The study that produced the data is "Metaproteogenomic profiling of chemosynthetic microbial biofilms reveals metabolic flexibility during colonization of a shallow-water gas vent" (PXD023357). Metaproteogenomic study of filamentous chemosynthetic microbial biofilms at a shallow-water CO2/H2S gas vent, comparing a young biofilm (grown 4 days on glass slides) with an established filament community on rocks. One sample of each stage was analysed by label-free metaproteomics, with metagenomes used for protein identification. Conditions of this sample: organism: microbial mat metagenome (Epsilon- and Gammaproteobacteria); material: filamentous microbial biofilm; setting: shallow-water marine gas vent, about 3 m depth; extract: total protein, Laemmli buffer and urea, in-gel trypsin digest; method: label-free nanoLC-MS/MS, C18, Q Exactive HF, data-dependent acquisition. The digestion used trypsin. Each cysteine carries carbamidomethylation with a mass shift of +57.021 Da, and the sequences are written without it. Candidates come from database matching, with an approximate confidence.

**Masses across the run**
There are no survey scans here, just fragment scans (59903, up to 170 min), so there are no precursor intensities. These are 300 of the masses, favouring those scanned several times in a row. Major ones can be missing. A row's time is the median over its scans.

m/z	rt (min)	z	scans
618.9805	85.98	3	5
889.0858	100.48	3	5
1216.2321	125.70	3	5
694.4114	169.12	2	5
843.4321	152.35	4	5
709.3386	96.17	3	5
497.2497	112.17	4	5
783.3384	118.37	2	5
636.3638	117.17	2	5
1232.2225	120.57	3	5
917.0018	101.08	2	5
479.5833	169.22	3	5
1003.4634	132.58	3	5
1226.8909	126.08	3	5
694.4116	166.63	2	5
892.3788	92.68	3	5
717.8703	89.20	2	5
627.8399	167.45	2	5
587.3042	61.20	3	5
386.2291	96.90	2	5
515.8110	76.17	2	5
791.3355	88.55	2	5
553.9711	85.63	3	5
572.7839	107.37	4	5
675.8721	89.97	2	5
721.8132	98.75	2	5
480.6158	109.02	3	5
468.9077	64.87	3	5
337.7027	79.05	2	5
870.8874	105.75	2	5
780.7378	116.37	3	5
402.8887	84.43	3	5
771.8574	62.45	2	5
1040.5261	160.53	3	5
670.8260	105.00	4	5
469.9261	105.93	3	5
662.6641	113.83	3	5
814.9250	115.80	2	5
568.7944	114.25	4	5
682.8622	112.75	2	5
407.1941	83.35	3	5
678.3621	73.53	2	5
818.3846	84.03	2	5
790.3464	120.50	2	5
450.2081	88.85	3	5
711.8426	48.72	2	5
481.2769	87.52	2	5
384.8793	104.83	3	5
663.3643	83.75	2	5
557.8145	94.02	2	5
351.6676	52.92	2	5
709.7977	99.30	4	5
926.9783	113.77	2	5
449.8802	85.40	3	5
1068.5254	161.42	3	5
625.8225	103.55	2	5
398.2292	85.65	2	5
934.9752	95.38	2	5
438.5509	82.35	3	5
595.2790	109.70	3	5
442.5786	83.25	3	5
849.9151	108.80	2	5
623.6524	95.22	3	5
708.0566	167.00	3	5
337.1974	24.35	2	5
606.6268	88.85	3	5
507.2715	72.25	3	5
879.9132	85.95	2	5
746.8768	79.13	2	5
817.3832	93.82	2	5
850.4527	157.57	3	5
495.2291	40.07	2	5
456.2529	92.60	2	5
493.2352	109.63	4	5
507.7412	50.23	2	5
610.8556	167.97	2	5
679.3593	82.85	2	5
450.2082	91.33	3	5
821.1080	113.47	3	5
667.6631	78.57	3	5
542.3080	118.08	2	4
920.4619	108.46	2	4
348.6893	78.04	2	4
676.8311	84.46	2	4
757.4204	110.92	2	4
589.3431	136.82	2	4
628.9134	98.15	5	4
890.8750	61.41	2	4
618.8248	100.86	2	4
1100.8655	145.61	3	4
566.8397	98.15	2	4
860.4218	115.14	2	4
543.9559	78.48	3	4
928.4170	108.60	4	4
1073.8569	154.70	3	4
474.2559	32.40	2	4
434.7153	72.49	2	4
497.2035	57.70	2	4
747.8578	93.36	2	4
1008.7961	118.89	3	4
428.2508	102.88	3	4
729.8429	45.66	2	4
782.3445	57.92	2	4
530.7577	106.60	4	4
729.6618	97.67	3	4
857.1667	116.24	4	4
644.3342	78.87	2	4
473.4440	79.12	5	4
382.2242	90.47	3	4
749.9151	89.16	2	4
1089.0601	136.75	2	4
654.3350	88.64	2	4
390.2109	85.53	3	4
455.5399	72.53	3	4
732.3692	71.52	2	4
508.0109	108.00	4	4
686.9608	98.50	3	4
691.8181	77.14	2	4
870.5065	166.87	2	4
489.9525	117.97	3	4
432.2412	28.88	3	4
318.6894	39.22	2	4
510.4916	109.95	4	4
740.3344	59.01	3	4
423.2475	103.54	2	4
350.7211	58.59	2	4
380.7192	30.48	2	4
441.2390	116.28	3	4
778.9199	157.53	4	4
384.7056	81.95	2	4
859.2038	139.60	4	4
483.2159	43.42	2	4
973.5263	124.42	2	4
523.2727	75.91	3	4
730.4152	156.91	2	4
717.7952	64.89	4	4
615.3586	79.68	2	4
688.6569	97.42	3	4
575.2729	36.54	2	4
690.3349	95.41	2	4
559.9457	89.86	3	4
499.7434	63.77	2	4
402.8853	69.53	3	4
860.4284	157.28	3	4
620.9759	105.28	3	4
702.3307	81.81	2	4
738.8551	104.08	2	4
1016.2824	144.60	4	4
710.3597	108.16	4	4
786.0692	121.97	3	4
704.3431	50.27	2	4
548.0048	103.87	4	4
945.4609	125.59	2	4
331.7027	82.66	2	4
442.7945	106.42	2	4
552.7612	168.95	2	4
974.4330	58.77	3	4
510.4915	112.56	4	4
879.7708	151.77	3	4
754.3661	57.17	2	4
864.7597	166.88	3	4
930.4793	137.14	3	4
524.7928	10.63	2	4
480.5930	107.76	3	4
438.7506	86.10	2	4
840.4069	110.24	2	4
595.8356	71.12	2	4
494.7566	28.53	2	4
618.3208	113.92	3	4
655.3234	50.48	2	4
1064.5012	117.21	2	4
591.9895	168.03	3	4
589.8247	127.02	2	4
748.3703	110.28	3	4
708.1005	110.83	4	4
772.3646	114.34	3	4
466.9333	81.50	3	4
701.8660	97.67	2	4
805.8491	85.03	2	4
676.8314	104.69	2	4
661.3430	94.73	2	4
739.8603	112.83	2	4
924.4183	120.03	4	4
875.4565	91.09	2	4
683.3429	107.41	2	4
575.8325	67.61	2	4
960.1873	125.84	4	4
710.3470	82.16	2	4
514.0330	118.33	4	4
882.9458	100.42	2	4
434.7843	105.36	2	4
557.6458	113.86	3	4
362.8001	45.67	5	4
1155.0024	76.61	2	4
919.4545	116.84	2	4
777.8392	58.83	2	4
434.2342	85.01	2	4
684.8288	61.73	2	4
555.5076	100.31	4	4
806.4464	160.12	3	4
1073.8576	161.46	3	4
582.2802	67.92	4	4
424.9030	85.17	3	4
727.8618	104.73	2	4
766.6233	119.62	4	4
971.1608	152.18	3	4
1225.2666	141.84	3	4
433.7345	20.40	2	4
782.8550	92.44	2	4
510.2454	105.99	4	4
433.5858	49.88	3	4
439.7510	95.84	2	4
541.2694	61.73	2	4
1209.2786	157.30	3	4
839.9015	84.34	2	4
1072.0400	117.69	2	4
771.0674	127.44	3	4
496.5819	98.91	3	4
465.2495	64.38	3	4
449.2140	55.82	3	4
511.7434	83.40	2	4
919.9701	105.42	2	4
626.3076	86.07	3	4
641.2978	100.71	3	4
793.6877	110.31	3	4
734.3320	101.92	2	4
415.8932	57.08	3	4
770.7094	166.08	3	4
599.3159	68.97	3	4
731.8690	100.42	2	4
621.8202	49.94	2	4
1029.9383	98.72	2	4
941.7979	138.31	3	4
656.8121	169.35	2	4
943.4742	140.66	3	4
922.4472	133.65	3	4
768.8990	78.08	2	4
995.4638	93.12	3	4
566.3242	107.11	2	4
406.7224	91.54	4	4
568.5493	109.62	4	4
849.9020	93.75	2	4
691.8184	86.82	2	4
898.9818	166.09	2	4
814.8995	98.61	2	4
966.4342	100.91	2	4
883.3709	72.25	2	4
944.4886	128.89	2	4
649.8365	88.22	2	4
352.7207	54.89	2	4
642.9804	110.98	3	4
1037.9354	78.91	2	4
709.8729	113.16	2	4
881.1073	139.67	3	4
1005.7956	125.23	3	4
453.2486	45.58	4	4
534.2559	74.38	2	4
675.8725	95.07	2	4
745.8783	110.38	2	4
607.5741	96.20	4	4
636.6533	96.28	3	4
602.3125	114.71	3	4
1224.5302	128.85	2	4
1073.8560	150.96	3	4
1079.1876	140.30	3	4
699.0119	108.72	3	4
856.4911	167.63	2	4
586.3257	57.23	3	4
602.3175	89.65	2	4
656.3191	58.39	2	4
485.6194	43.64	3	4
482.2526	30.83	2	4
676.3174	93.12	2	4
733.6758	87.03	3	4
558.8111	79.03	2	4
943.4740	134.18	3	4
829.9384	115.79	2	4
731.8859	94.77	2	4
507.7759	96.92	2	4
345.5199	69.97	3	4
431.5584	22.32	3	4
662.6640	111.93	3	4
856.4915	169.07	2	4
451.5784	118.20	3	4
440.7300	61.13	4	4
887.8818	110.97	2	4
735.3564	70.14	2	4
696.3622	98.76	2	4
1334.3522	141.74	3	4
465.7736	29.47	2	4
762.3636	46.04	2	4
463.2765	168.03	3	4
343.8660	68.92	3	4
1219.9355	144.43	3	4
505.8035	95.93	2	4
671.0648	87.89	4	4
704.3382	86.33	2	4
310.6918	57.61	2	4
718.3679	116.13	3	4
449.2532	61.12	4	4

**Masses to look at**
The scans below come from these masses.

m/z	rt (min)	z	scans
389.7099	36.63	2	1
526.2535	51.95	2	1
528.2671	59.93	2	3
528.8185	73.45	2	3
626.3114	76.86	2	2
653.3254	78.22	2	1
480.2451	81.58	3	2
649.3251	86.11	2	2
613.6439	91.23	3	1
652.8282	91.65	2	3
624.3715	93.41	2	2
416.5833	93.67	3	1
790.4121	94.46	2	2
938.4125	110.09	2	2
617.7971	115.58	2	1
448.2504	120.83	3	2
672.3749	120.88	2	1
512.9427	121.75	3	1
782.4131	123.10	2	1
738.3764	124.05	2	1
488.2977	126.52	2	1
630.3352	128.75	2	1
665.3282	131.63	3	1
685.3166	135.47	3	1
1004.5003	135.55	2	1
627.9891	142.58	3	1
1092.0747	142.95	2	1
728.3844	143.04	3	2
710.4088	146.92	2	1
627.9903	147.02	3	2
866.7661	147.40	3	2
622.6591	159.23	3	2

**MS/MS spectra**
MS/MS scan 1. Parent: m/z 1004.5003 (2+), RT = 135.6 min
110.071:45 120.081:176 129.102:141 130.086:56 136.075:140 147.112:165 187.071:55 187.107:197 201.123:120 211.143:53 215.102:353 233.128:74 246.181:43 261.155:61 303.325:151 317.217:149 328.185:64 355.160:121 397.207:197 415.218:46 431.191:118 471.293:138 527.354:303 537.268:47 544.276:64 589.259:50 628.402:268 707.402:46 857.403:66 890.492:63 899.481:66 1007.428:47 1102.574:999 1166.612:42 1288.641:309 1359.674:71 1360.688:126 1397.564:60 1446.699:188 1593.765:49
ID: DVISFSAGEPDFDTPIAVK
Conf.: 0.99
Next best: none in contention
Interpreted peaks:
110.071 45 unknown
120.081 176 immonium F
129.102 141 y1-H2O
130.086 56 y1-NH3
136.075 140 unknown
147.112 165 y1
187.071 55 GE internal
187.107 197 a2
201.123 120 IS internal
211.143 53 PI internal
215.102 353 b2
233.128 74 unknown
246.181 43 y2
261.155 61 unknown
303.325 151 unknown
317.217 149 y3
328.185 64 b3
355.160 121 AGEP internal
397.207 197 b4-H2O
415.218 46 b4
431.191 118 unknown
471.293 138 unknown
527.354 303 y5
537.268 47 unknown
544.276 64 b5-H2O
589.259 50 unknown
628.402 268 y6
707.402 46 unknown
857.403 66 unknown
890.492 63 y8
899.481 66 unknown
1007.428 47 unknown
1102.574 999 y10
1166.612 42 unknown
1288.641 309 y12
1359.674 71 y13
1360.688 126 unknown
1397.564 60 unknown
1446.699 188 y14
1593.765 49 y15

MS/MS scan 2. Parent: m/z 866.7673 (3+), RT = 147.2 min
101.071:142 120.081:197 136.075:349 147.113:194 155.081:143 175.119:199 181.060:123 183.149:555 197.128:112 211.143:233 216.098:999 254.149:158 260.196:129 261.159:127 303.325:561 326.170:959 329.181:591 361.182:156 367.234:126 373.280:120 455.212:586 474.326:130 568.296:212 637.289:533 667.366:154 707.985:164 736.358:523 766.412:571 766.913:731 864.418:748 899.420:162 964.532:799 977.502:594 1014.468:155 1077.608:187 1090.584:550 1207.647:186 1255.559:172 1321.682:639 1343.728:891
ID: TQVFSTYADNQPGVLIQVFEGER
Conf.: 0.90
Next best: none in contention
Interpreted peaks:
101.071 142 immonium Q
120.081 197 immonium F
136.075 349 immonium Y
147.113 194 unknown
155.081 143 unknown
175.119 199 y1
181.060 123 unknown
183.149 555 unknown
197.128 112 unknown
211.143 233 unknown
216.098 999 unknown
254.149 158 PGV internal
260.196 129 unknown
261.159 127 unknown
303.325 561 unknown
326.170 959 unknown
329.181 591 b3
361.182 156 y3
367.234 126 PGVL internal
373.280 120 unknown
455.212 586 unknown
474.326 130 unknown
568.296 212 unknown
637.289 533 y5
667.366 154 unknown
707.985 164 unknown
736.358 523 y6
766.412 571 unknown
766.913 731 unknown
864.418 748 y7
899.420 162 unknown
964.532 799 unknown
977.502 594 y8
1014.468 155 unknown
1077.608 187 unknown
1090.584 550 y9
1207.647 186 unknown
1255.559 172 b11
1321.682 639 unknown
1343.728 891 y12

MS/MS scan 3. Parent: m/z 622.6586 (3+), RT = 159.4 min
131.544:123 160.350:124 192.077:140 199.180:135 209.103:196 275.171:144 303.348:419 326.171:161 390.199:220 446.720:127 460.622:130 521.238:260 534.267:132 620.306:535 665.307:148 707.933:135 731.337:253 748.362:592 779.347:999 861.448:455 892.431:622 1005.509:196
ID: AHPDIMNILLQVMDGAK
Conf.: 0.99
Next best: none in contention
Interpreted peaks:
131.544 123 unknown
160.350 124 unknown
192.077 140 unknown
199.180 135 unknown
209.103 196 b2
275.171 144 y3
303.348 419 unknown
326.171 161 PDI internal
390.199 220 y4
446.720 127 b8²⁺
460.622 130 unknown
521.238 260 y5
534.267 132 b5
620.306 535 y6
665.307 148 b6
707.933 135 unknown
731.337 253 y7-NH3
748.362 592 y7
779.347 999 b7
861.448 455 y8
892.431 622 b8
1005.509 196 b9

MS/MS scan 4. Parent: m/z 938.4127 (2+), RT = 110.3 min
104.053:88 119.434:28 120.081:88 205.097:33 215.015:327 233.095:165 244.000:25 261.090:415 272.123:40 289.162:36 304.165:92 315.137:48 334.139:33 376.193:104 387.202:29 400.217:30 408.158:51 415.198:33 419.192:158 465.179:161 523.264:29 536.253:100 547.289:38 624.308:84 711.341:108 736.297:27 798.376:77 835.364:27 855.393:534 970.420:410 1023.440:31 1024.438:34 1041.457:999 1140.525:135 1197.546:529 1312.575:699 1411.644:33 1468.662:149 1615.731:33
ID: no peptide assigned

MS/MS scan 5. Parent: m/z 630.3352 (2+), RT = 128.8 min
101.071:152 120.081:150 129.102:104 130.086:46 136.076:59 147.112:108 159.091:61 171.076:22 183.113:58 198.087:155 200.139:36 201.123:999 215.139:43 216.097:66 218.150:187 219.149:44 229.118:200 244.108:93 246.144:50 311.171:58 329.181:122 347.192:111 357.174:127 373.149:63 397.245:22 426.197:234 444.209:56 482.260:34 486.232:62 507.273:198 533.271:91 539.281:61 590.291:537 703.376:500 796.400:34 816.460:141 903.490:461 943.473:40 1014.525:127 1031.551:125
ID: DIQSIIGWEAK
Conf.: 0.99
Next best: none in contention
Interpreted peaks:
101.071 152 immonium Q
120.081 150 unknown
129.102 104 y1-H2O
130.086 46 y1-NH3
136.076 59 unknown
147.112 108 y1
159.091 61 immonium W
171.076 22 unknown
183.113 58 unknown
198.087 155 QS-H2O internal
200.139 36 y2-H2O
201.123 999 a2
215.139 43 unknown
216.097 66 QS internal
218.150 187 y2
219.149 44 unknown
229.118 200 b2
244.108 93 GW internal
246.144 50 unknown
311.171 58 unknown
329.181 122 a3
347.192 111 y3
357.174 127 b3
373.149 63 GWE internal
397.245 22 unknown
426.197 234 b4-H2O
444.209 56 b4
482.260 34 unknown
486.232 62 IGWE internal
507.273 198 y9-H2O²⁺
533.271 91 y4
539.281 61 b5-H2O
590.291 537 y5
703.376 500 y6
796.400 34 unknown
816.460 141 y7
903.490 461 y8
943.473 40 unknown
1014.525 127 y9-NH3
1031.551 125 y9

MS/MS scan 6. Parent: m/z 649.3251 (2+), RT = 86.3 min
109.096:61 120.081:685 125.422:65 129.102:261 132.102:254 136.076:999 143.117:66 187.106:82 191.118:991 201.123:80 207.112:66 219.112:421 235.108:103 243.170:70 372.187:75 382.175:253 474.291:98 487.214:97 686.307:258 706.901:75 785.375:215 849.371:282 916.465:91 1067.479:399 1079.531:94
ID: AFYAQNEKN(deam)LV
Conf.: 0.70
Next best: something unlisted 0.30
Interpreted peaks:
109.096 61 unknown
120.081 685 immonium F
125.422 65 unknown
129.102 261 unknown
132.102 254 unknown
136.076 999 immonium Y
143.117 66 unknown
187.106 82 unknown
191.118 991 a2
201.123 80 unknown
207.112 66 YA-CO internal
219.112 421 b2
235.108 103 YA internal
243.170 70 unknown
372.187 75 NEK internal
382.175 253 b3
474.291 98 y4
487.214 97 NEKN(deam) internal
686.307 258 unknown
706.901 75 unknown
785.375 215 unknown
849.371 282 unknown
916.465 91 y8
1067.479 399 b9
1079.531 94 y9

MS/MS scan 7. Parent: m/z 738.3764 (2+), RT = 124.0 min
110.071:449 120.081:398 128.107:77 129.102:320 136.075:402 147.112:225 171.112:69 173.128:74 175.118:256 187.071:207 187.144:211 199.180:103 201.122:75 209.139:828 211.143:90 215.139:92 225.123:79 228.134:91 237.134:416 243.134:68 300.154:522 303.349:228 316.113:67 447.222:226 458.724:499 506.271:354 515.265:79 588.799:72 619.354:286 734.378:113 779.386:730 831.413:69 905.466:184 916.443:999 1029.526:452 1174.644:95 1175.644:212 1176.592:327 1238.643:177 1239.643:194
ID: DAIFLHCLPAYR
Conf.: 0.99
Next best: none in contention
Interpreted peaks:
110.071 449 immonium H
120.081 398 immonium F
128.107 77 unknown
129.102 320 unknown
136.075 402 immonium Y
147.112 225 unknown
171.112 69 unknown
173.128 74 unknown
175.118 256 y1
187.071 207 b2
187.144 211 unknown
199.180 103 unknown
201.122 75 unknown
209.139 828 unknown
211.143 90 LP internal
215.139 92 unknown
225.123 79 unknown
228.134 91 unknown
237.134 416 unknown
243.134 68 unknown
300.154 522 b3
303.349 228 unknown
316.113 67 unknown
447.222 226 b4
458.724 499 y7²⁺
506.271 354 y4
515.265 79 y8²⁺
588.799 72 y9²⁺
619.354 286 y5
734.378 113 unknown
779.386 730 y6
831.413 69 unknown
905.466 184 unknown
916.443 999 y7
1029.526 452 y8
1174.644 95 unknown
1175.644 212 unknown
1176.592 327 y9
1238.643 177 unknown
1239.643 194 unknown

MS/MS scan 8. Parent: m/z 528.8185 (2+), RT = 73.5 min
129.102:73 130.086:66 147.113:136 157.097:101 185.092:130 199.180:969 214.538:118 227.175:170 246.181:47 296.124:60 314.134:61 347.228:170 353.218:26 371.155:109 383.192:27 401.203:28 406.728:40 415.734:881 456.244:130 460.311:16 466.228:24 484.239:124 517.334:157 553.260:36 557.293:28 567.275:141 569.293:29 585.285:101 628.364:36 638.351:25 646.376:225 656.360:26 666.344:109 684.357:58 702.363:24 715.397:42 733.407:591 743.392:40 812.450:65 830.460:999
ID: unknown

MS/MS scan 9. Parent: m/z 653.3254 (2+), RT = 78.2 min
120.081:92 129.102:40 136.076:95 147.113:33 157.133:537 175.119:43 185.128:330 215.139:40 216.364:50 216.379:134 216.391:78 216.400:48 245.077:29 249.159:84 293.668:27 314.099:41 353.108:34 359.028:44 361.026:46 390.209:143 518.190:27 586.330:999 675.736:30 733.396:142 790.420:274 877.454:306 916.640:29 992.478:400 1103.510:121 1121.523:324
ID: ALEDSGFPVGGTR
Conf.: 0.99
Next best: none in contention
Interpreted peaks:
120.081 92 immonium F
129.102 40 unknown
136.076 95 unknown
147.113 33 unknown
157.133 537 a2
175.119 43 y1
185.128 330 b2
215.139 40 unknown
216.364 50 unknown
216.379 134 unknown
216.391 78 unknown
216.400 48 unknown
245.077 29 ED internal
249.159 84 unknown
293.668 27 y6²⁺
314.099 41 unknown
353.108 34 unknown
359.028 44 unknown
361.026 46 unknown
390.209 143 y4
518.190 27 unknown
586.330 999 y6
675.736 30 unknown
733.396 142 y7
790.420 274 y8
877.454 306 y9
916.640 29 unknown
992.478 400 y10
1103.510 121 y11-H2O
1121.523 324 y11

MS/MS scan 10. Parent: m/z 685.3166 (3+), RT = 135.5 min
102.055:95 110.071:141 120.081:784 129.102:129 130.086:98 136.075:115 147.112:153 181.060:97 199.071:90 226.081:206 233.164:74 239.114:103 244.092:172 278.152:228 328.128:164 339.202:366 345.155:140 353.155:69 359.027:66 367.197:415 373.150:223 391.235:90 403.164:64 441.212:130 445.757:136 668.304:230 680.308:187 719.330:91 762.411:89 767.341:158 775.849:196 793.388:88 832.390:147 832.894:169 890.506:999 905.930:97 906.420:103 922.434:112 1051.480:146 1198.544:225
ID: unassigned

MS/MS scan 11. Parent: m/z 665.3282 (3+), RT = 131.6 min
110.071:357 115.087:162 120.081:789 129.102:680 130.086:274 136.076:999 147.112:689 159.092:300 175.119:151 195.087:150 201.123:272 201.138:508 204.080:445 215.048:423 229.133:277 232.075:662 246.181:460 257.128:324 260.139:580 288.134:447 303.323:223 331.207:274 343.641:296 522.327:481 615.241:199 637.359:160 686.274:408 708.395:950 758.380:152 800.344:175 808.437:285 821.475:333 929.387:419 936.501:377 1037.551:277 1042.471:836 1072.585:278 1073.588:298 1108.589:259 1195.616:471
ID: ACM(ox)IGHLSATDLADYLVK
Conf.: 0.99
Next best: none in contention
Interpreted peaks:
110.071 357 immonium H
115.087 162 unknown
120.081 789 unknown
129.102 680 y1-H2O
130.086 274 y1-NH3
136.076 999 immonium Y
147.112 689 y1
159.092 300 unknown
175.119 151 unknown
195.087 150 GH internal
201.123 272 LS internal
201.138 508 unknown
204.080 445 a2
215.048 423 unknown
229.133 277 unknown
232.075 662 b2
246.181 460 y2
257.128 324 unknown
260.139 580 unknown
288.134 447 unknown
303.323 223 unknown
331.207 274 unknown
343.641 296 b6²⁺
522.327 481 y4
615.241 199 unknown
637.359 160 y5
686.274 408 b6
708.395 950 y6
758.380 152 unknown
800.344 175 unknown
808.437 285 y15²⁺
821.475 333 y7
929.387 419 unknown
936.501 377 y8
1037.551 277 y9
1042.471 836 unknown
1072.585 278 unknown
1073.588 298 unknown
1108.589 259 y10
1195.616 471 y11

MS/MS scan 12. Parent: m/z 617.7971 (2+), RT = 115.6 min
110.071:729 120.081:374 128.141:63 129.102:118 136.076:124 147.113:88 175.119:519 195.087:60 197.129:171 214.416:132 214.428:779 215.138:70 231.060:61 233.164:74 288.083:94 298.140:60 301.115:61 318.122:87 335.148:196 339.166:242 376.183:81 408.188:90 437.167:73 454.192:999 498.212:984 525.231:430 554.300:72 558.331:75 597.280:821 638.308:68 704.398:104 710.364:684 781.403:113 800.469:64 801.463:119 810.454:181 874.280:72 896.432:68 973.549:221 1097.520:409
ID: (pyro)-QLNDALVYCR
Conf.: 0.99
Next best: none in contention
Interpreted peaks:
110.071 729 unknown
120.081 374 unknown
128.141 63 unknown
129.102 118 unknown
136.076 124 immonium Y
147.113 88 unknown
175.119 519 y1
195.087 60 unknown
197.129 171 a2
214.416 132 unknown
214.428 779 unknown
215.138 70 unknown
231.060 61 unknown
233.164 74 unknown
288.083 94 unknown
298.140 60 unknown
301.115 61 NDA internal
318.122 87 y2-NH3
335.148 196 y2
339.166 242 b3
376.183 81 unknown
408.188 90 unknown
437.167 73 b4-NH3
454.192 999 b4
498.212 984 y3
525.231 430 b5
554.300 72 unknown
558.331 75 unknown
597.280 821 y4
638.308 68 b6
704.398 104 unknown
710.364 684 y5
781.403 113 y6
800.469 64 unknown
801.463 119 unknown
810.454 181 unknown
874.280 72 unknown
896.432 68 y7
973.549 221 unknown
1097.520 409 unknown

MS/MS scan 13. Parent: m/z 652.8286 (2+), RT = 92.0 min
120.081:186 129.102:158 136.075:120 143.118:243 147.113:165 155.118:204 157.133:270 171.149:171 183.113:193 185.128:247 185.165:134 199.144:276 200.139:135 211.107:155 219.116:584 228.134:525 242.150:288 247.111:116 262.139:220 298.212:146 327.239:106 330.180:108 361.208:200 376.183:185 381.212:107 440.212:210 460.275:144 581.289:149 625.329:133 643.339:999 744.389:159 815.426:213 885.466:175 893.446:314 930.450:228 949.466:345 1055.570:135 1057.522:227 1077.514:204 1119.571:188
ID: LNFDATPGLGN(deam)GK
Conf.: 0.90
Next best: none in contention
Interpreted peaks:
120.081 186 immonium F
129.102 158 y1-H2O
136.075 120 unknown
143.118 243 unknown
147.113 165 y1
155.118 204 unknown
157.133 270 unknown
171.149 171 unknown
183.113 193 unknown
185.128 247 unknown
185.165 134 unknown
199.144 276 unknown
200.139 135 a2
211.107 155 b2-NH3
219.116 584 unknown
228.134 525 b2
242.150 288 unknown
247.111 116 unknown
262.139 220 unknown
298.212 146 unknown
327.239 106 unknown
330.180 108 unknown
361.208 200 unknown
376.183 185 y4
381.212 107 unknown
440.212 210 PGLGN(deam) internal
460.275 144 unknown
581.289 149 unknown
625.329 133 unknown
643.339 999 y7
744.389 159 y8
815.426 213 y9
885.466 175 unknown
893.446 314 unknown
930.450 228 y10
949.466 345 unknown
1055.570 135 unknown
1057.522 227 unknown
1077.514 204 y11
1119.571 188 unknown

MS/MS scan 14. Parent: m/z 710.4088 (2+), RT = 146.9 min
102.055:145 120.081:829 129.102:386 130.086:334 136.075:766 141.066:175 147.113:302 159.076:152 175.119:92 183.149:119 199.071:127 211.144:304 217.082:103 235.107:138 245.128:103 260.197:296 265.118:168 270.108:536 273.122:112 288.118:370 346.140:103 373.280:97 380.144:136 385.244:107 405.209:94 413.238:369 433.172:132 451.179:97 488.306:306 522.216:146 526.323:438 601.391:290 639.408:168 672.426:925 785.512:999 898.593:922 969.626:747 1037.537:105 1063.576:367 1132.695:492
ID: ASEYALLALDIIK
Conf.: 0.99
Next best: none in contention
Interpreted peaks:
102.055 145 immonium E
120.081 829 unknown
129.102 386 y1-H2O
130.086 334 y1-NH3
136.075 766 immonium Y
141.066 175 b2-H2O
147.113 302 y1
159.076 152 b2
175.119 92 unknown
183.149 119 unknown
199.071 127 SE-H2O internal
211.144 304 unknown
217.082 103 SE internal
235.107 138 YA internal
245.128 103 unknown
260.197 296 y2
265.118 168 unknown
270.108 536 b3-H2O
273.122 112 unknown
288.118 370 b3
346.140 103 unknown
373.280 97 y3
380.144 136 SEY internal
385.244 107 unknown
405.209 94 unknown
413.238 369 LALD internal
433.172 132 b4-H2O
451.179 97 b4
488.306 306 y4
522.216 146 b5
526.323 438 unknown
601.391 290 y5
639.408 168 unknown
672.426 925 y6
785.512 999 y7
898.593 922 y8
969.626 747 y9
1037.537 105 unknown
1063.576 367 unknown
1132.695 492 y10

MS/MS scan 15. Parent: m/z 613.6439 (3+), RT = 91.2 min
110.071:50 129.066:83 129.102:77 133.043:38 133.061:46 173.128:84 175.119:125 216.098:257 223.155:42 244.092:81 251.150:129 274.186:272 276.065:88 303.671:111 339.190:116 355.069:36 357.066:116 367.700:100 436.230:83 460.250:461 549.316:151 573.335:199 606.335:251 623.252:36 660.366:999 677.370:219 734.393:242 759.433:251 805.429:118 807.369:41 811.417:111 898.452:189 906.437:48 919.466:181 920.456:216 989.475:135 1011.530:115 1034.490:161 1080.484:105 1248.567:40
ID: HLANLGAGADCVSIGEVR
Conf.: 0.99
Next best: none in contention
Interpreted peaks:
110.071 50 immonium H
129.066 83 GA internal
129.102 77 unknown
133.043 38 immonium C(cam)
133.061 46 unknown
173.128 84 unknown
175.119 125 y1
216.098 257 unknown
223.155 42 a2
244.092 81 GAD internal
251.150 129 b2
274.186 272 y2
276.065 88 DC internal
303.671 111 b6²⁺
339.190 116 b7²⁺
355.069 36 unknown
357.066 116 unknown
367.700 100 b8²⁺
436.230 83 b4
460.250 461 y4
549.316 151 b5
573.335 199 y5
606.335 251 b6
623.252 36 unknown
660.366 999 y6
677.370 219 b7
734.393 242 b8
759.433 251 y7
805.429 118 b9
807.369 41 unknown
811.417 111 unknown
898.452 189 unknown
906.437 48 unknown
919.466 181 y8
920.456 216 b10
989.475 135 unknown
1011.530 115 unknown
1034.490 161 y9
1080.484 105 b11
1248.567 40 b13-H2O

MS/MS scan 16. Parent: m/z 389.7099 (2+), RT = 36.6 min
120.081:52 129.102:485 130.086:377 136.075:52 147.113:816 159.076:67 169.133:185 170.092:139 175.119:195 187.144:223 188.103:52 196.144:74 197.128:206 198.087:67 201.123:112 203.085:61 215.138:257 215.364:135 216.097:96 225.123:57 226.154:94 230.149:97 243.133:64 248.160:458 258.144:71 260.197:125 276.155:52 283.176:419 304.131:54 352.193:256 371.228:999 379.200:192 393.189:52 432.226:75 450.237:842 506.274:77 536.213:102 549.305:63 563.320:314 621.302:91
ID: GGTIAMTK
Conf.: 0.90
Next best: none in contention
Interpreted peaks:
120.081 52 unknown
129.102 485 y1-H2O
130.086 377 y1-NH3
136.075 52 unknown
147.113 816 y1
159.076 67 GT internal
169.133 185 unknown
170.092 139 unknown
175.119 195 unknown
187.144 223 TI-CO internal
188.103 52 a3
196.144 74 unknown
197.128 206 TI-H2O internal
198.087 67 b3-H2O
201.123 112 unknown
203.085 61 AM internal
215.138 257 TI internal
215.364 135 unknown
216.097 96 b3
225.123 57 unknown
226.154 94 unknown
230.149 97 y2-H2O
243.133 64 unknown
248.160 458 y2
258.144 71 unknown
260.197 125 unknown
276.155 52 unknown
283.176 419 unknown
304.131 54 AMT internal
352.193 256 y7-H2O²⁺
371.228 999 unknown
379.200 192 y3
393.189 52 unknown
432.226 75 y4-H2O
450.237 842 y4
506.274 77 unknown
536.213 102 unknown
549.305 63 unknown
563.320 314 y5
621.302 91 unknown

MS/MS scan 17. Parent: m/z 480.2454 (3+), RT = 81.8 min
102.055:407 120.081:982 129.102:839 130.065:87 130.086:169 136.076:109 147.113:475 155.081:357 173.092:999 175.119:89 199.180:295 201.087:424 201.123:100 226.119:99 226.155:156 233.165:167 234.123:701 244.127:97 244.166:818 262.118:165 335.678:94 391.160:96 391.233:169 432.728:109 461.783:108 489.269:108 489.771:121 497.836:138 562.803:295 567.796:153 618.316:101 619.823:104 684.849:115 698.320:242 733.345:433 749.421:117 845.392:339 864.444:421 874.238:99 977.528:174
ID: no peptide assigned

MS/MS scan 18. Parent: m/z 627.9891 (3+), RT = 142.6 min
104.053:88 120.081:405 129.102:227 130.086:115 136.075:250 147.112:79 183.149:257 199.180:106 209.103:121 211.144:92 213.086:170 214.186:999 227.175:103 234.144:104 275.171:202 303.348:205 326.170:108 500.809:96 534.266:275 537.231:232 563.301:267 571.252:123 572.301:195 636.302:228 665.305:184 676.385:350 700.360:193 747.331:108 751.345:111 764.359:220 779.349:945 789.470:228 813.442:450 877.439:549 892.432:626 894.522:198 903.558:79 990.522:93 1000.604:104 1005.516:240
Relative to scan 3, the neutral mass is about 15.99 Da heavier. The peaks in common include scan 3's b2, b5, b6, b7, b8, b9 and y3. Shifted by that mass: scan 3's y5 to 537.231, y6 to 636.302, y7 to 764.359, y8 to 877.439.
ID: AHPDIMNILLQVM(ox)DGAK
Conf.: 0.99
Next best: none in contention
Interpreted peaks:
104.053 88 immonium M
120.081 405 unknown
129.102 227 y1-H2O
130.086 115 y1-NH3
136.075 250 unknown
147.112 79 y1
183.149 257 unknown
199.180 106 IL-CO internal
209.103 121 b2
211.144 92 unknown
213.086 170 PD internal
214.186 999 unknown
227.175 103 IL internal
234.144 104 unknown
275.171 202 y3
303.348 205 unknown
326.170 108 PDI internal
500.809 96 unknown
534.266 275 b5
537.231 232 y5
563.301 267 unknown
571.252 123 PDIMN internal
572.301 195 y6-CH4SO
636.302 228 y6
665.305 184 b6
676.385 350 unknown
700.360 193 y7-CH4SO
747.331 108 y7-NH3
751.345 111 unknown
764.359 220 y7
779.349 945 b7
789.470 228 unknown
813.442 450 y8-CH4SO
877.439 549 y8
892.432 626 b8
894.522 198 unknown
903.558 79 unknown
990.522 93 y9
1000.604 104 unknown
1005.516 240 b9

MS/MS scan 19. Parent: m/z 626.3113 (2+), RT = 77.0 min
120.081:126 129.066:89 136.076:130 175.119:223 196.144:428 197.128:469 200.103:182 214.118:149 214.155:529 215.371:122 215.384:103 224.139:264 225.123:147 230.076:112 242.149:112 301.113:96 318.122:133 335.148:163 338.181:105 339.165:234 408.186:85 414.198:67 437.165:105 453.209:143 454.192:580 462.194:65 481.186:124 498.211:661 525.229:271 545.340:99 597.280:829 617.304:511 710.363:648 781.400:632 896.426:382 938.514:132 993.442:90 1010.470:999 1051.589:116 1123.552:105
Relative to scan 12, this peptide measures about 17.03 Da heavier. The peaks in common include that scan's y1, y2, y3, y4, y5, y6 and y7.
ID: QLNDALVYCR
Conf.: 0.99
Next best: none in contention
Interpreted peaks:
120.081 126 unknown
129.066 89 unknown
136.076 130 immonium Y
175.119 223 y1
196.144 428 unknown
197.128 469 unknown
200.103 182 unknown
214.118 149 unknown
214.155 529 a2
215.371 122 unknown
215.384 103 unknown
224.139 264 b2-H2O
225.123 147 b2-NH3
230.076 112 ND internal
242.149 112 b2
301.113 96 NDA internal
318.122 133 y2-NH3
335.148 163 y2
338.181 105 b3-H2O
339.165 234 b3-NH3
408.186 85 unknown
414.198 67 LNDA internal
437.165 105 unknown
453.209 143 b4-H2O
454.192 580 b4-NH3
462.194 65 unknown
481.186 124 y3-NH3
498.211 661 y3
525.229 271 b5-NH3
545.340 99 unknown
597.280 829 y4
617.304 511 prec-H2O²⁺
710.363 648 y5
781.400 632 y6
896.426 382 y7
938.514 132 unknown
993.442 90 y8-NH3
1010.470 999 y8
1051.589 116 unknown
1123.552 105 y9

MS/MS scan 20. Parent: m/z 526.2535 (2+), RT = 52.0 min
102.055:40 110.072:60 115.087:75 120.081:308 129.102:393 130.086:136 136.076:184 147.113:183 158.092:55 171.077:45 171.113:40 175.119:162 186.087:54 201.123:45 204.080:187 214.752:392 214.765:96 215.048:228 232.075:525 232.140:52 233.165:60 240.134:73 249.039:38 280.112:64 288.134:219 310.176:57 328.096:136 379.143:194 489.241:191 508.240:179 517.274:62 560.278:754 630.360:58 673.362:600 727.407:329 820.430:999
ID: ACFIAQEGR
Conf.: 0.99
Next best: none in contention
Interpreted peaks:
102.055 40 immonium E
110.072 60 unknown
115.087 75 unknown
120.081 308 immonium F
129.102 393 unknown
130.086 136 unknown
136.076 184 unknown
147.113 183 unknown
158.092 55 y1-NH3
171.077 45 unknown
171.113 40 unknown
175.119 162 y1
186.087 54 unknown
201.123 45 unknown
204.080 187 a2
214.752 392 unknown
214.765 96 unknown
215.048 228 unknown
232.075 525 b2
232.140 52 y2
233.165 60 unknown
240.134 73 unknown
249.039 38 unknown
280.112 64 unknown
288.134 219 unknown
310.176 57 unknown
328.096 136 unknown
379.143 194 b3
489.241 191 y4
508.240 179 unknown
517.274 62 unknown
560.278 754 y5
630.360 58 unknown
673.362 600 y6
727.407 329 unknown
820.430 999 y7

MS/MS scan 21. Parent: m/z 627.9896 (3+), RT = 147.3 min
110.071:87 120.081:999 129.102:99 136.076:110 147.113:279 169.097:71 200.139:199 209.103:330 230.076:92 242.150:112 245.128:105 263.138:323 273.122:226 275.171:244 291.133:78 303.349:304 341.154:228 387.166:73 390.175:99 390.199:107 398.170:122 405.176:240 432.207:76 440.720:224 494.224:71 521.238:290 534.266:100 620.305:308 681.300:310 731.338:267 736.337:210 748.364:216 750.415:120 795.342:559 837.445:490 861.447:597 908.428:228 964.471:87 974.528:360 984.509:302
Same precursor as scan 18, but 5 min later. A modification may sit on another residue here, which would move the fragments between the two sites. The peaks in common include that scan's b2, b5, y1 and y3.
ID: AHPDIM(ox)NILLQVMDGAK
Conf.: 0.99
Next best: none in contention
Interpreted peaks:
110.071 87 immonium H
120.081 999 unknown
129.102 99 y1-H2O
136.076 110 unknown
147.113 279 y1
169.097 71 unknown
200.139 199 y2-H2O
209.103 330 b2
230.076 92 unknown
242.150 112 LQ internal
245.128 105 unknown
263.138 323 unknown
273.122 226 unknown
275.171 244 y3
291.133 78 unknown
303.349 304 unknown
341.154 228 b6²⁺
387.166 73 unknown
390.175 99 unknown
390.199 107 y4
398.170 122 unknown
405.176 240 unknown
432.207 76 unknown
440.720 224 unknown
494.224 71 unknown
521.238 290 y5
534.266 100 b5
620.305 308 y6
681.300 310 b6
731.338 267 y7-NH3
736.337 210 unknown
748.364 216 y7
750.415 120 unknown
795.342 559 b7
837.445 490 unknown
861.447 597 y8
908.428 228 b8
964.471 87 unknown
974.528 360 y9
984.509 302 unknown

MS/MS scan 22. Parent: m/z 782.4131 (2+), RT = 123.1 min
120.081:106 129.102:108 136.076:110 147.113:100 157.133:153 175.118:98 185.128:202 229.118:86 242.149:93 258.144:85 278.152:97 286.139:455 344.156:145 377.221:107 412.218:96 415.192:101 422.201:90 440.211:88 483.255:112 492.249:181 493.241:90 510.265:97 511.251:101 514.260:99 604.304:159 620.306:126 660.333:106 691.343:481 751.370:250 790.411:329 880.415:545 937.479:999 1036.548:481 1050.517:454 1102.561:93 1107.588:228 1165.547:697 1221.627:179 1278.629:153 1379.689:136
ID: LAGTNAVFVAQDVMK
Conf.: 0.99
Next best: none in contention
Interpreted peaks:
120.081 106 immonium F
129.102 108 y1-H2O
136.076 110 unknown
147.113 100 y1
157.133 153 a2
175.118 98 unknown
185.128 202 b2
229.118 86 unknown
242.149 93 b3
258.144 85 unknown
278.152 97 y2
286.139 455 unknown
344.156 145 AGTN internal
377.221 107 y3
412.218 96 unknown
415.192 101 unknown
422.201 90 unknown
440.211 88 b5-NH3
483.255 112 unknown
492.249 181 y4
493.241 90 unknown
510.265 97 b6-H2O
511.251 101 b6-NH3
514.260 99 unknown
604.304 159 unknown
620.306 126 y5
660.333 106 unknown
691.343 481 y6
751.370 250 unknown
790.411 329 y7
880.415 545 unknown
937.479 999 y8
1036.548 481 y9
1050.517 454 unknown
1102.561 93 unknown
1107.588 228 y10
1165.547 697 unknown
1221.627 179 y11
1278.629 153 unknown
1379.689 136 y13

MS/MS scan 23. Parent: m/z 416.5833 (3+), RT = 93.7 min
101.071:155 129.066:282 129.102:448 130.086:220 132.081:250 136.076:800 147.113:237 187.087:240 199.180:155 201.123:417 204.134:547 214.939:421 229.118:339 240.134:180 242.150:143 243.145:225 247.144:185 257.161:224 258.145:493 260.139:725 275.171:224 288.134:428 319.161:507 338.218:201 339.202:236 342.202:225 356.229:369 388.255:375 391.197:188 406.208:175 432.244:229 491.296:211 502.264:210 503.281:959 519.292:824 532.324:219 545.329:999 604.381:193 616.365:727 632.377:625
ID: KNIYIIDLQK
Conf.: 0.99
Next best: none in contention
Interpreted peaks:
101.071 155 immonium Q
129.066 282 unknown
129.102 448 y1-H2O
130.086 220 y1-NH3
132.081 250 unknown
136.076 800 immonium Y
147.113 237 y1
187.087 240 unknown
199.180 155 unknown
201.123 417 ID-CO internal
204.134 547 unknown
214.939 421 unknown
229.118 339 ID internal
240.134 180 unknown
242.150 143 LQ internal
243.145 225 b2
247.144 185 unknown
257.161 224 y2-H2O
258.145 493 y2-NH3
260.139 725 unknown
275.171 224 y2
288.134 428 unknown
319.161 507 unknown
338.218 201 b3-H2O
339.202 236 b3-NH3
342.202 225 IID internal
356.229 369 b3
388.255 375 y3
391.197 188 NIY internal
406.208 175 unknown
432.244 229 unknown
491.296 211 a4
502.264 210 b4-NH3
503.281 959 y4
519.292 824 b4
532.324 219 unknown
545.329 999 unknown
604.381 193 a5
616.365 727 y5
632.377 625 b5

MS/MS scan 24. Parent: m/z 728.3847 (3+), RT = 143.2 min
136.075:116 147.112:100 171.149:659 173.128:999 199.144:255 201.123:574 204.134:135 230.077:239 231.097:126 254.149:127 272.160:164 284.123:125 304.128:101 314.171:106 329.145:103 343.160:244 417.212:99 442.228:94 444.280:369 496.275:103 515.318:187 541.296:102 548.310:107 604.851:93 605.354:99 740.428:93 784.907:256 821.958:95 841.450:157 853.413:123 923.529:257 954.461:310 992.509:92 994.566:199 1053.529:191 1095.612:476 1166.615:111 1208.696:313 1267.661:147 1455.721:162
ID: LSREILGM(ox)TLVTHQTGPEGK
Conf.: 0.90
Next best: none in contention
Interpreted peaks:
136.075 116 unknown
147.112 100 y1
171.149 659 unknown
173.128 999 a2
199.144 255 unknown
201.123 574 b2
204.134 135 y2
230.077 239 unknown
231.097 126 unknown
254.149 127 unknown
272.160 164 unknown
284.123 125 GPE internal
304.128 101 unknown
314.171 106 unknown
329.145 103 unknown
343.160 244 unknown
417.212 99 unknown
442.228 94 unknown
444.280 369 unknown
496.275 103 unknown
515.318 187 unknown
541.296 102 unknown
548.310 107 unknown
604.851 93 unknown
605.354 99 unknown
740.428 93 unknown
784.907 256 unknown
821.958 95 unknown
841.450 157 unknown
853.413 123 y8
923.529 257 unknown
954.461 310 y9
992.509 92 unknown
994.566 199 unknown
1053.529 191 y10
1095.612 476 unknown
1166.615 111 y11
1208.696 313 unknown
1267.661 147 y12
1455.721 162 unknown

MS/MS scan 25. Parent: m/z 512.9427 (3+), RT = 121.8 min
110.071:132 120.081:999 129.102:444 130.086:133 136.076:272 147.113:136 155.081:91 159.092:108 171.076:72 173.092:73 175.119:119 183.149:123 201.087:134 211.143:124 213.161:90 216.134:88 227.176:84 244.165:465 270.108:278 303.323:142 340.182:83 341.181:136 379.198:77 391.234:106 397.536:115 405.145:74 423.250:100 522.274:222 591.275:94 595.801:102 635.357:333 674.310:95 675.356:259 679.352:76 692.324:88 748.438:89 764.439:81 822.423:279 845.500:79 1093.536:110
ID: SKYPDTPIIMFPK
Conf.: 0.99
Next best: none in contention
Interpreted peaks:
110.071 132 unknown
120.081 999 immonium F
129.102 444 y1-H2O
130.086 133 y1-NH3
136.076 272 immonium Y
147.113 136 y1
155.081 91 unknown
159.092 108 unknown
171.076 72 unknown
173.092 73 unknown
175.119 119 unknown
183.149 123 PI-CO internal
201.087 134 unknown
211.143 124 PI internal
213.161 90 unknown
216.134 88 b2
227.176 84 II internal
244.165 465 y2
270.108 278 unknown
303.323 142 unknown
340.182 83 unknown
341.181 136 unknown
379.198 77 b3
391.234 106 y3
397.536 115 unknown
405.145 74 unknown
423.250 100 y7²⁺
522.274 222 y4
591.275 94 b5
595.801 102 unknown
635.357 333 y5
674.310 95 b6-H2O
675.356 259 unknown
679.352 76 unknown
692.324 88 b6
748.438 89 y6
764.439 81 unknown
822.423 279 unknown
845.500 79 y7
1093.536 110 unknown

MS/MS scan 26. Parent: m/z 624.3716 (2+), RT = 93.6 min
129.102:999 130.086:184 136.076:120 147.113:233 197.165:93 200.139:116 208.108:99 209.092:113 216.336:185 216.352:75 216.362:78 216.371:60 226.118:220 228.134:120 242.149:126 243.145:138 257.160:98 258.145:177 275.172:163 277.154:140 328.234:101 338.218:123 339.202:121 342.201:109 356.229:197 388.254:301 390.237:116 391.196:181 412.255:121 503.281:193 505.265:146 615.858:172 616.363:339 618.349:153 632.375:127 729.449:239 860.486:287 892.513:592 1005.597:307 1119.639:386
The same neutral mass as scan 23, at another charge and at about the same time. Recurring here: that scan's b2, b3, b5, y1, y2, y3, y4 and y5.
ID: KNIYIIDLQK
Conf.: 0.99
Next best: none in contention
Interpreted peaks:
129.102 999 y1-H2O
130.086 184 y1-NH3
136.076 120 immonium Y
147.113 233 y1
197.165 93 unknown
200.139 116 NI-CO internal
208.108 99 unknown
209.092 113 unknown
216.336 185 unknown
216.352 75 unknown
216.362 78 unknown
216.371 60 unknown
226.118 220 b2-NH3
228.134 120 NI internal
242.149 126 LQ internal
243.145 138 b2
257.160 98 y2-H2O
258.145 177 y2-NH3
275.172 163 y2
277.154 140 IY internal
328.234 101 a3
338.218 123 b3-H2O
339.202 121 b3-NH3
342.201 109 IID internal
356.229 197 b3
388.254 301 y3
390.237 116 IYI internal
391.196 181 NIY internal
412.255 121 unknown
503.281 193 y4
505.265 146 YIID internal
615.858 172 prec-NH3²⁺
616.363 339 y5
618.349 153 unknown
632.375 127 b5
729.449 239 y6
860.486 287 b7
892.513 592 y7
1005.597 307 y8
1119.639 386 y9

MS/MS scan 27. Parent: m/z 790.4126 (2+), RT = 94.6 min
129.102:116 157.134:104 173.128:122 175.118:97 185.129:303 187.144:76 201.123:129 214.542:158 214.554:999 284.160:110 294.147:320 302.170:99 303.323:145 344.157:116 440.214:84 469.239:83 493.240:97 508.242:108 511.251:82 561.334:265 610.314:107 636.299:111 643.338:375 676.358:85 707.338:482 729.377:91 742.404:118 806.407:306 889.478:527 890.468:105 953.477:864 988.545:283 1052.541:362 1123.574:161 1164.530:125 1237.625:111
Relative to scan 22, this peptide measures about 16.00 Da heavier. Shared peaks include that scan's b2. Shifted by that mass: that scan's y2 to 294.147, y4 to 508.242, y5 to 636.299, y6 to 707.338, y7 to 806.407.
ID: LAGTNAVFVAQDVM(ox)K
Conf.: 0.99
Next best: none in contention
Interpreted peaks:
129.102 116 y1-H2O
157.134 104 a2
173.128 122 unknown
175.118 97 unknown
185.129 303 b2
187.144 76 unknown
201.123 129 unknown
214.542 158 unknown
214.554 999 unknown
284.160 110 unknown
294.147 320 y2
302.170 99 unknown
303.323 145 unknown
344.157 116 AGTN internal
440.214 84 b5-NH3
469.239 83 unknown
493.240 97 unknown
508.242 108 y4
511.251 82 b6-NH3
561.334 265 unknown
610.314 107 b7-NH3
636.299 111 y5
643.338 375 y6-CH4SO
676.358 85 unknown
707.338 482 y6
729.377 91 unknown
742.404 118 y7-CH4SO
806.407 306 y7
889.478 527 y8-CH4SO
890.468 105 unknown
953.477 864 y8
988.545 283 y9-CH4SO
1052.541 362 y9
1123.574 161 y10
1164.530 125 unknown
1237.625 111 y11

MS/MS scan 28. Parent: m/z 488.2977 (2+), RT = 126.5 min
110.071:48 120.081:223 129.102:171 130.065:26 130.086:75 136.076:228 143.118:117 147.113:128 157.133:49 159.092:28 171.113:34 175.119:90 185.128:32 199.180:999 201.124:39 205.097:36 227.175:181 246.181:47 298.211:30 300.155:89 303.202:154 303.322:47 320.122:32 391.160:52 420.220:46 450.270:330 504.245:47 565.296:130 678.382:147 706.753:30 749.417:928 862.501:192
ID: IIALDFGVK
Conf.: 0.99
Next best: none in contention
Interpreted peaks:
110.071 48 unknown
120.081 223 immonium F
129.102 171 y1-H2O
130.065 26 unknown
130.086 75 y1-NH3
136.076 228 unknown
143.118 117 unknown
147.113 128 y1
157.133 49 IA-CO internal
159.092 28 unknown
171.113 34 unknown
175.119 90 unknown
185.128 32 IA internal
199.180 999 a2
201.124 39 unknown
205.097 36 FG internal
227.175 181 b2
246.181 47 y2
298.211 30 b3
300.155 89 ALD internal
303.202 154 y3
303.322 47 unknown
320.122 32 DFG internal
391.160 52 unknown
420.220 46 unknown
450.270 330 y4
504.245 47 unknown
565.296 130 y5
678.382 147 y6
706.753 30 unknown
749.417 928 y7
862.501 192 y8

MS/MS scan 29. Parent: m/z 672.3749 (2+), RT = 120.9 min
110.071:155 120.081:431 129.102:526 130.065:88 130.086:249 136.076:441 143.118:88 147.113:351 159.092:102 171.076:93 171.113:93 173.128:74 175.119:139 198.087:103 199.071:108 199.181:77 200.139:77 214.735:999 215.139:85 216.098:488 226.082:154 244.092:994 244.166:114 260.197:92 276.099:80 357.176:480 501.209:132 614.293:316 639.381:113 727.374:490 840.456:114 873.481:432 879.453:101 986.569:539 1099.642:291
ID: NEILSFHEILK with an M+1 precursor
Conf.: 0.99
Next best: none in contention
Interpreted peaks:
110.071 155 immonium H
120.081 431 immonium F
129.102 526 y1-H2O
130.065 88 unknown
130.086 249 y1-NH3
136.076 441 unknown
143.118 88 unknown
147.113 351 y1
159.092 102 unknown
171.076 93 unknown
171.113 93 unknown
173.128 74 unknown
175.119 139 unknown
198.087 103 unknown
199.071 108 unknown
199.181 77 unknown
200.139 77 unknown
214.735 999 unknown
215.139 85 unknown
216.098 488 a2
226.082 154 b2-H2O
244.092 994 b2
244.166 114 unknown
260.197 92 y2
276.099 80 unknown
357.176 480 b3
501.209 132 SFHE internal
614.293 316 unknown
639.381 113 y5
727.374 490 unknown
840.456 114 unknown
873.481 432 y7
879.453 101 unknown
986.569 539 y8
1099.642 291 y9

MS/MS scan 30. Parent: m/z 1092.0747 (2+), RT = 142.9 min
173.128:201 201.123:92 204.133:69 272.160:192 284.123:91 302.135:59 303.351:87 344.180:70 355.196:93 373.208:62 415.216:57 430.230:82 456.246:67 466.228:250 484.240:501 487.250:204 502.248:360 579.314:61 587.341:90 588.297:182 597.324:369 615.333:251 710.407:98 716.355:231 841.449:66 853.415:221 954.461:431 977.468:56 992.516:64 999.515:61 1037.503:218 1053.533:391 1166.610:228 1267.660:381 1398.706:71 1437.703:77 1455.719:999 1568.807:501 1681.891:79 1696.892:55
The same neutral mass as scan 24, at another charge and at about the same time. The peaks in common include that scan's b2, y2, y8, y9, y10, y11 and y12.
ID: LSREILGM(ox)TLVTHQTGPEGK
Conf.: 0.99
Next best: none in contention
Interpreted peaks:
173.128 201 a2
201.123 92 b2
204.133 69 y2
272.160 192 unknown
284.123 91 GPE internal
302.135 59 unknown
303.351 87 unknown
344.180 70 unknown
355.196 93 unknown
373.208 62 unknown
415.216 57 unknown
430.230 82 y4
456.246 67 unknown
466.228 250 unknown
484.240 501 unknown
487.250 204 y5
502.248 360 unknown
579.314 61 unknown
587.341 90 unknown
588.297 182 y6
597.324 369 unknown
615.333 251 unknown
710.407 98 unknown
716.355 231 y7
841.449 66 unknown
853.415 221 y8
954.461 431 y9
977.468 56 unknown
992.516 64 unknown
999.515 61 unknown
1037.503 218 unknown
1053.533 391 y10
1166.610 228 y11
1267.660 381 y12
1398.706 71 unknown
1437.703 77 unknown
1455.719 999 unknown
1568.807 501 unknown
1681.891 79 unknown
1696.892 55 b15

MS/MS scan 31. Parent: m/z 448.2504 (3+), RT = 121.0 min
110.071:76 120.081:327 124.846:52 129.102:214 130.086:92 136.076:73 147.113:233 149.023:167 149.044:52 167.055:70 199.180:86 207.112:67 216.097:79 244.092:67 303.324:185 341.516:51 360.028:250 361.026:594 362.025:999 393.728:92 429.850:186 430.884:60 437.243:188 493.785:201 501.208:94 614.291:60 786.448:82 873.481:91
ID: NEILSFHEILK
Conf.: 0.99
Next best: none in contention
Interpreted peaks:
110.071 76 immonium H
120.081 327 immonium F
124.846 52 unknown
129.102 214 y1-H2O
130.086 92 y1-NH3
136.076 73 unknown
147.113 233 y1
149.023 167 unknown
149.044 52 unknown
167.055 70 unknown
199.180 86 unknown
207.112 67 unknown
216.097 79 a2
244.092 67 b2
303.324 185 unknown
341.516 51 unknown
360.028 250 unknown
361.026 594 unknown
362.025 999 unknown
393.728 92 y6²⁺
429.850 186 unknown
430.884 60 unknown
437.243 188 y7²⁺
493.785 201 y8²⁺
501.208 94 SFHE internal
614.291 60 unknown
786.448 82 y6
873.481 91 y7

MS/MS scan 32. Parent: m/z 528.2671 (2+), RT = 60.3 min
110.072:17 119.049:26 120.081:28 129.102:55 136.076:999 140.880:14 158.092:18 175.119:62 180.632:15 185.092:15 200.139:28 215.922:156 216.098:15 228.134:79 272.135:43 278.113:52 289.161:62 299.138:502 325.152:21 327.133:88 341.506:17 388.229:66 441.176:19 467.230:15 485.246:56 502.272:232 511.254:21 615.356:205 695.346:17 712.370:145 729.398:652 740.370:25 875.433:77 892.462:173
ID: YYNLNVNR
Conf.: 0.99
Next best: none in contention
Interpreted peaks:
110.072 17 unknown
119.049 26 unknown
120.081 28 unknown
129.102 55 unknown
136.076 999 immonium Y
140.880 14 unknown
158.092 18 y1-NH3
175.119 62 y1
180.632 15 unknown
185.092 15 unknown
200.139 28 NL-CO internal
215.922 156 unknown
216.098 15 unknown
228.134 79 NL internal
272.135 43 y2-NH3
278.113 52 YN internal
289.161 62 y2
299.138 502 a2
325.152 21 unknown
327.133 88 b2
341.506 17 unknown
388.229 66 y3
441.176 19 b3
467.230 15 unknown
485.246 56 y4-NH3
502.272 232 y4
511.254 21 unknown
615.356 205 y5
695.346 17 unknown
712.370 145 y6-NH3
729.398 652 y6
740.370 25 unknown
875.433 77 y7-NH3
892.462 173 y7

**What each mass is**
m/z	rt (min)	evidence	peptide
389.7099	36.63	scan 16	GGTIAMTK
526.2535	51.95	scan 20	ACFIAQEGR
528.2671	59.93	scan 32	YYNLNVNR
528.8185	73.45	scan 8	no label
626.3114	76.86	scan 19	QLNDALVYCR
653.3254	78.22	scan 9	ALEDSGFPVGGTR
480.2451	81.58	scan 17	no label
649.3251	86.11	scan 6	AFYAQNEKN(deam)LV (uncertain)
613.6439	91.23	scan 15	HLANLGAGADCVSIGEVR
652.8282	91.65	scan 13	LNFDATPGLGN(deam)GK
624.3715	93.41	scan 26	KNIYIIDLQK
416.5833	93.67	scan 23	KNIYIIDLQK
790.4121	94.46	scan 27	LAGTNAVFVAQDVM(ox)K
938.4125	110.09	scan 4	no label
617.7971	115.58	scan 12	(pyro)-QLNDALVYCR
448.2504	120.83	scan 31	NEILSFHEILK
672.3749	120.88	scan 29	NEILSFHEILK with an M+1 precursor
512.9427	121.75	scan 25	SKYPDTPIIMFPK
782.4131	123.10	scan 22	LAGTNAVFVAQDVMK
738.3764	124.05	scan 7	DAIFLHCLPAYR
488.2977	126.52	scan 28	IIALDFGVK
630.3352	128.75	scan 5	DIQSIIGWEAK
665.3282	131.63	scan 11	ACM(ox)IGHLSATDLADYLVK
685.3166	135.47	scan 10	no label
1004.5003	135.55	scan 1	DVISFSAGEPDFDTPIAVK
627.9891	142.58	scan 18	AHPDIMNILLQVM(ox)DGAK
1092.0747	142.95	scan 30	LSREILGM(ox)TLVTHQTGPEGK
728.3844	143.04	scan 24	LSREILGM(ox)TLVTHQTGPEGK
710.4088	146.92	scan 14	ASEYALLALDIIK
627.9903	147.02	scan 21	AHPDIM(ox)NILLQVMDGAK
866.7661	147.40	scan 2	TQVFSTYADNQPGVLIQVFEGER
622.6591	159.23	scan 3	AHPDIMNILLQVMDGAK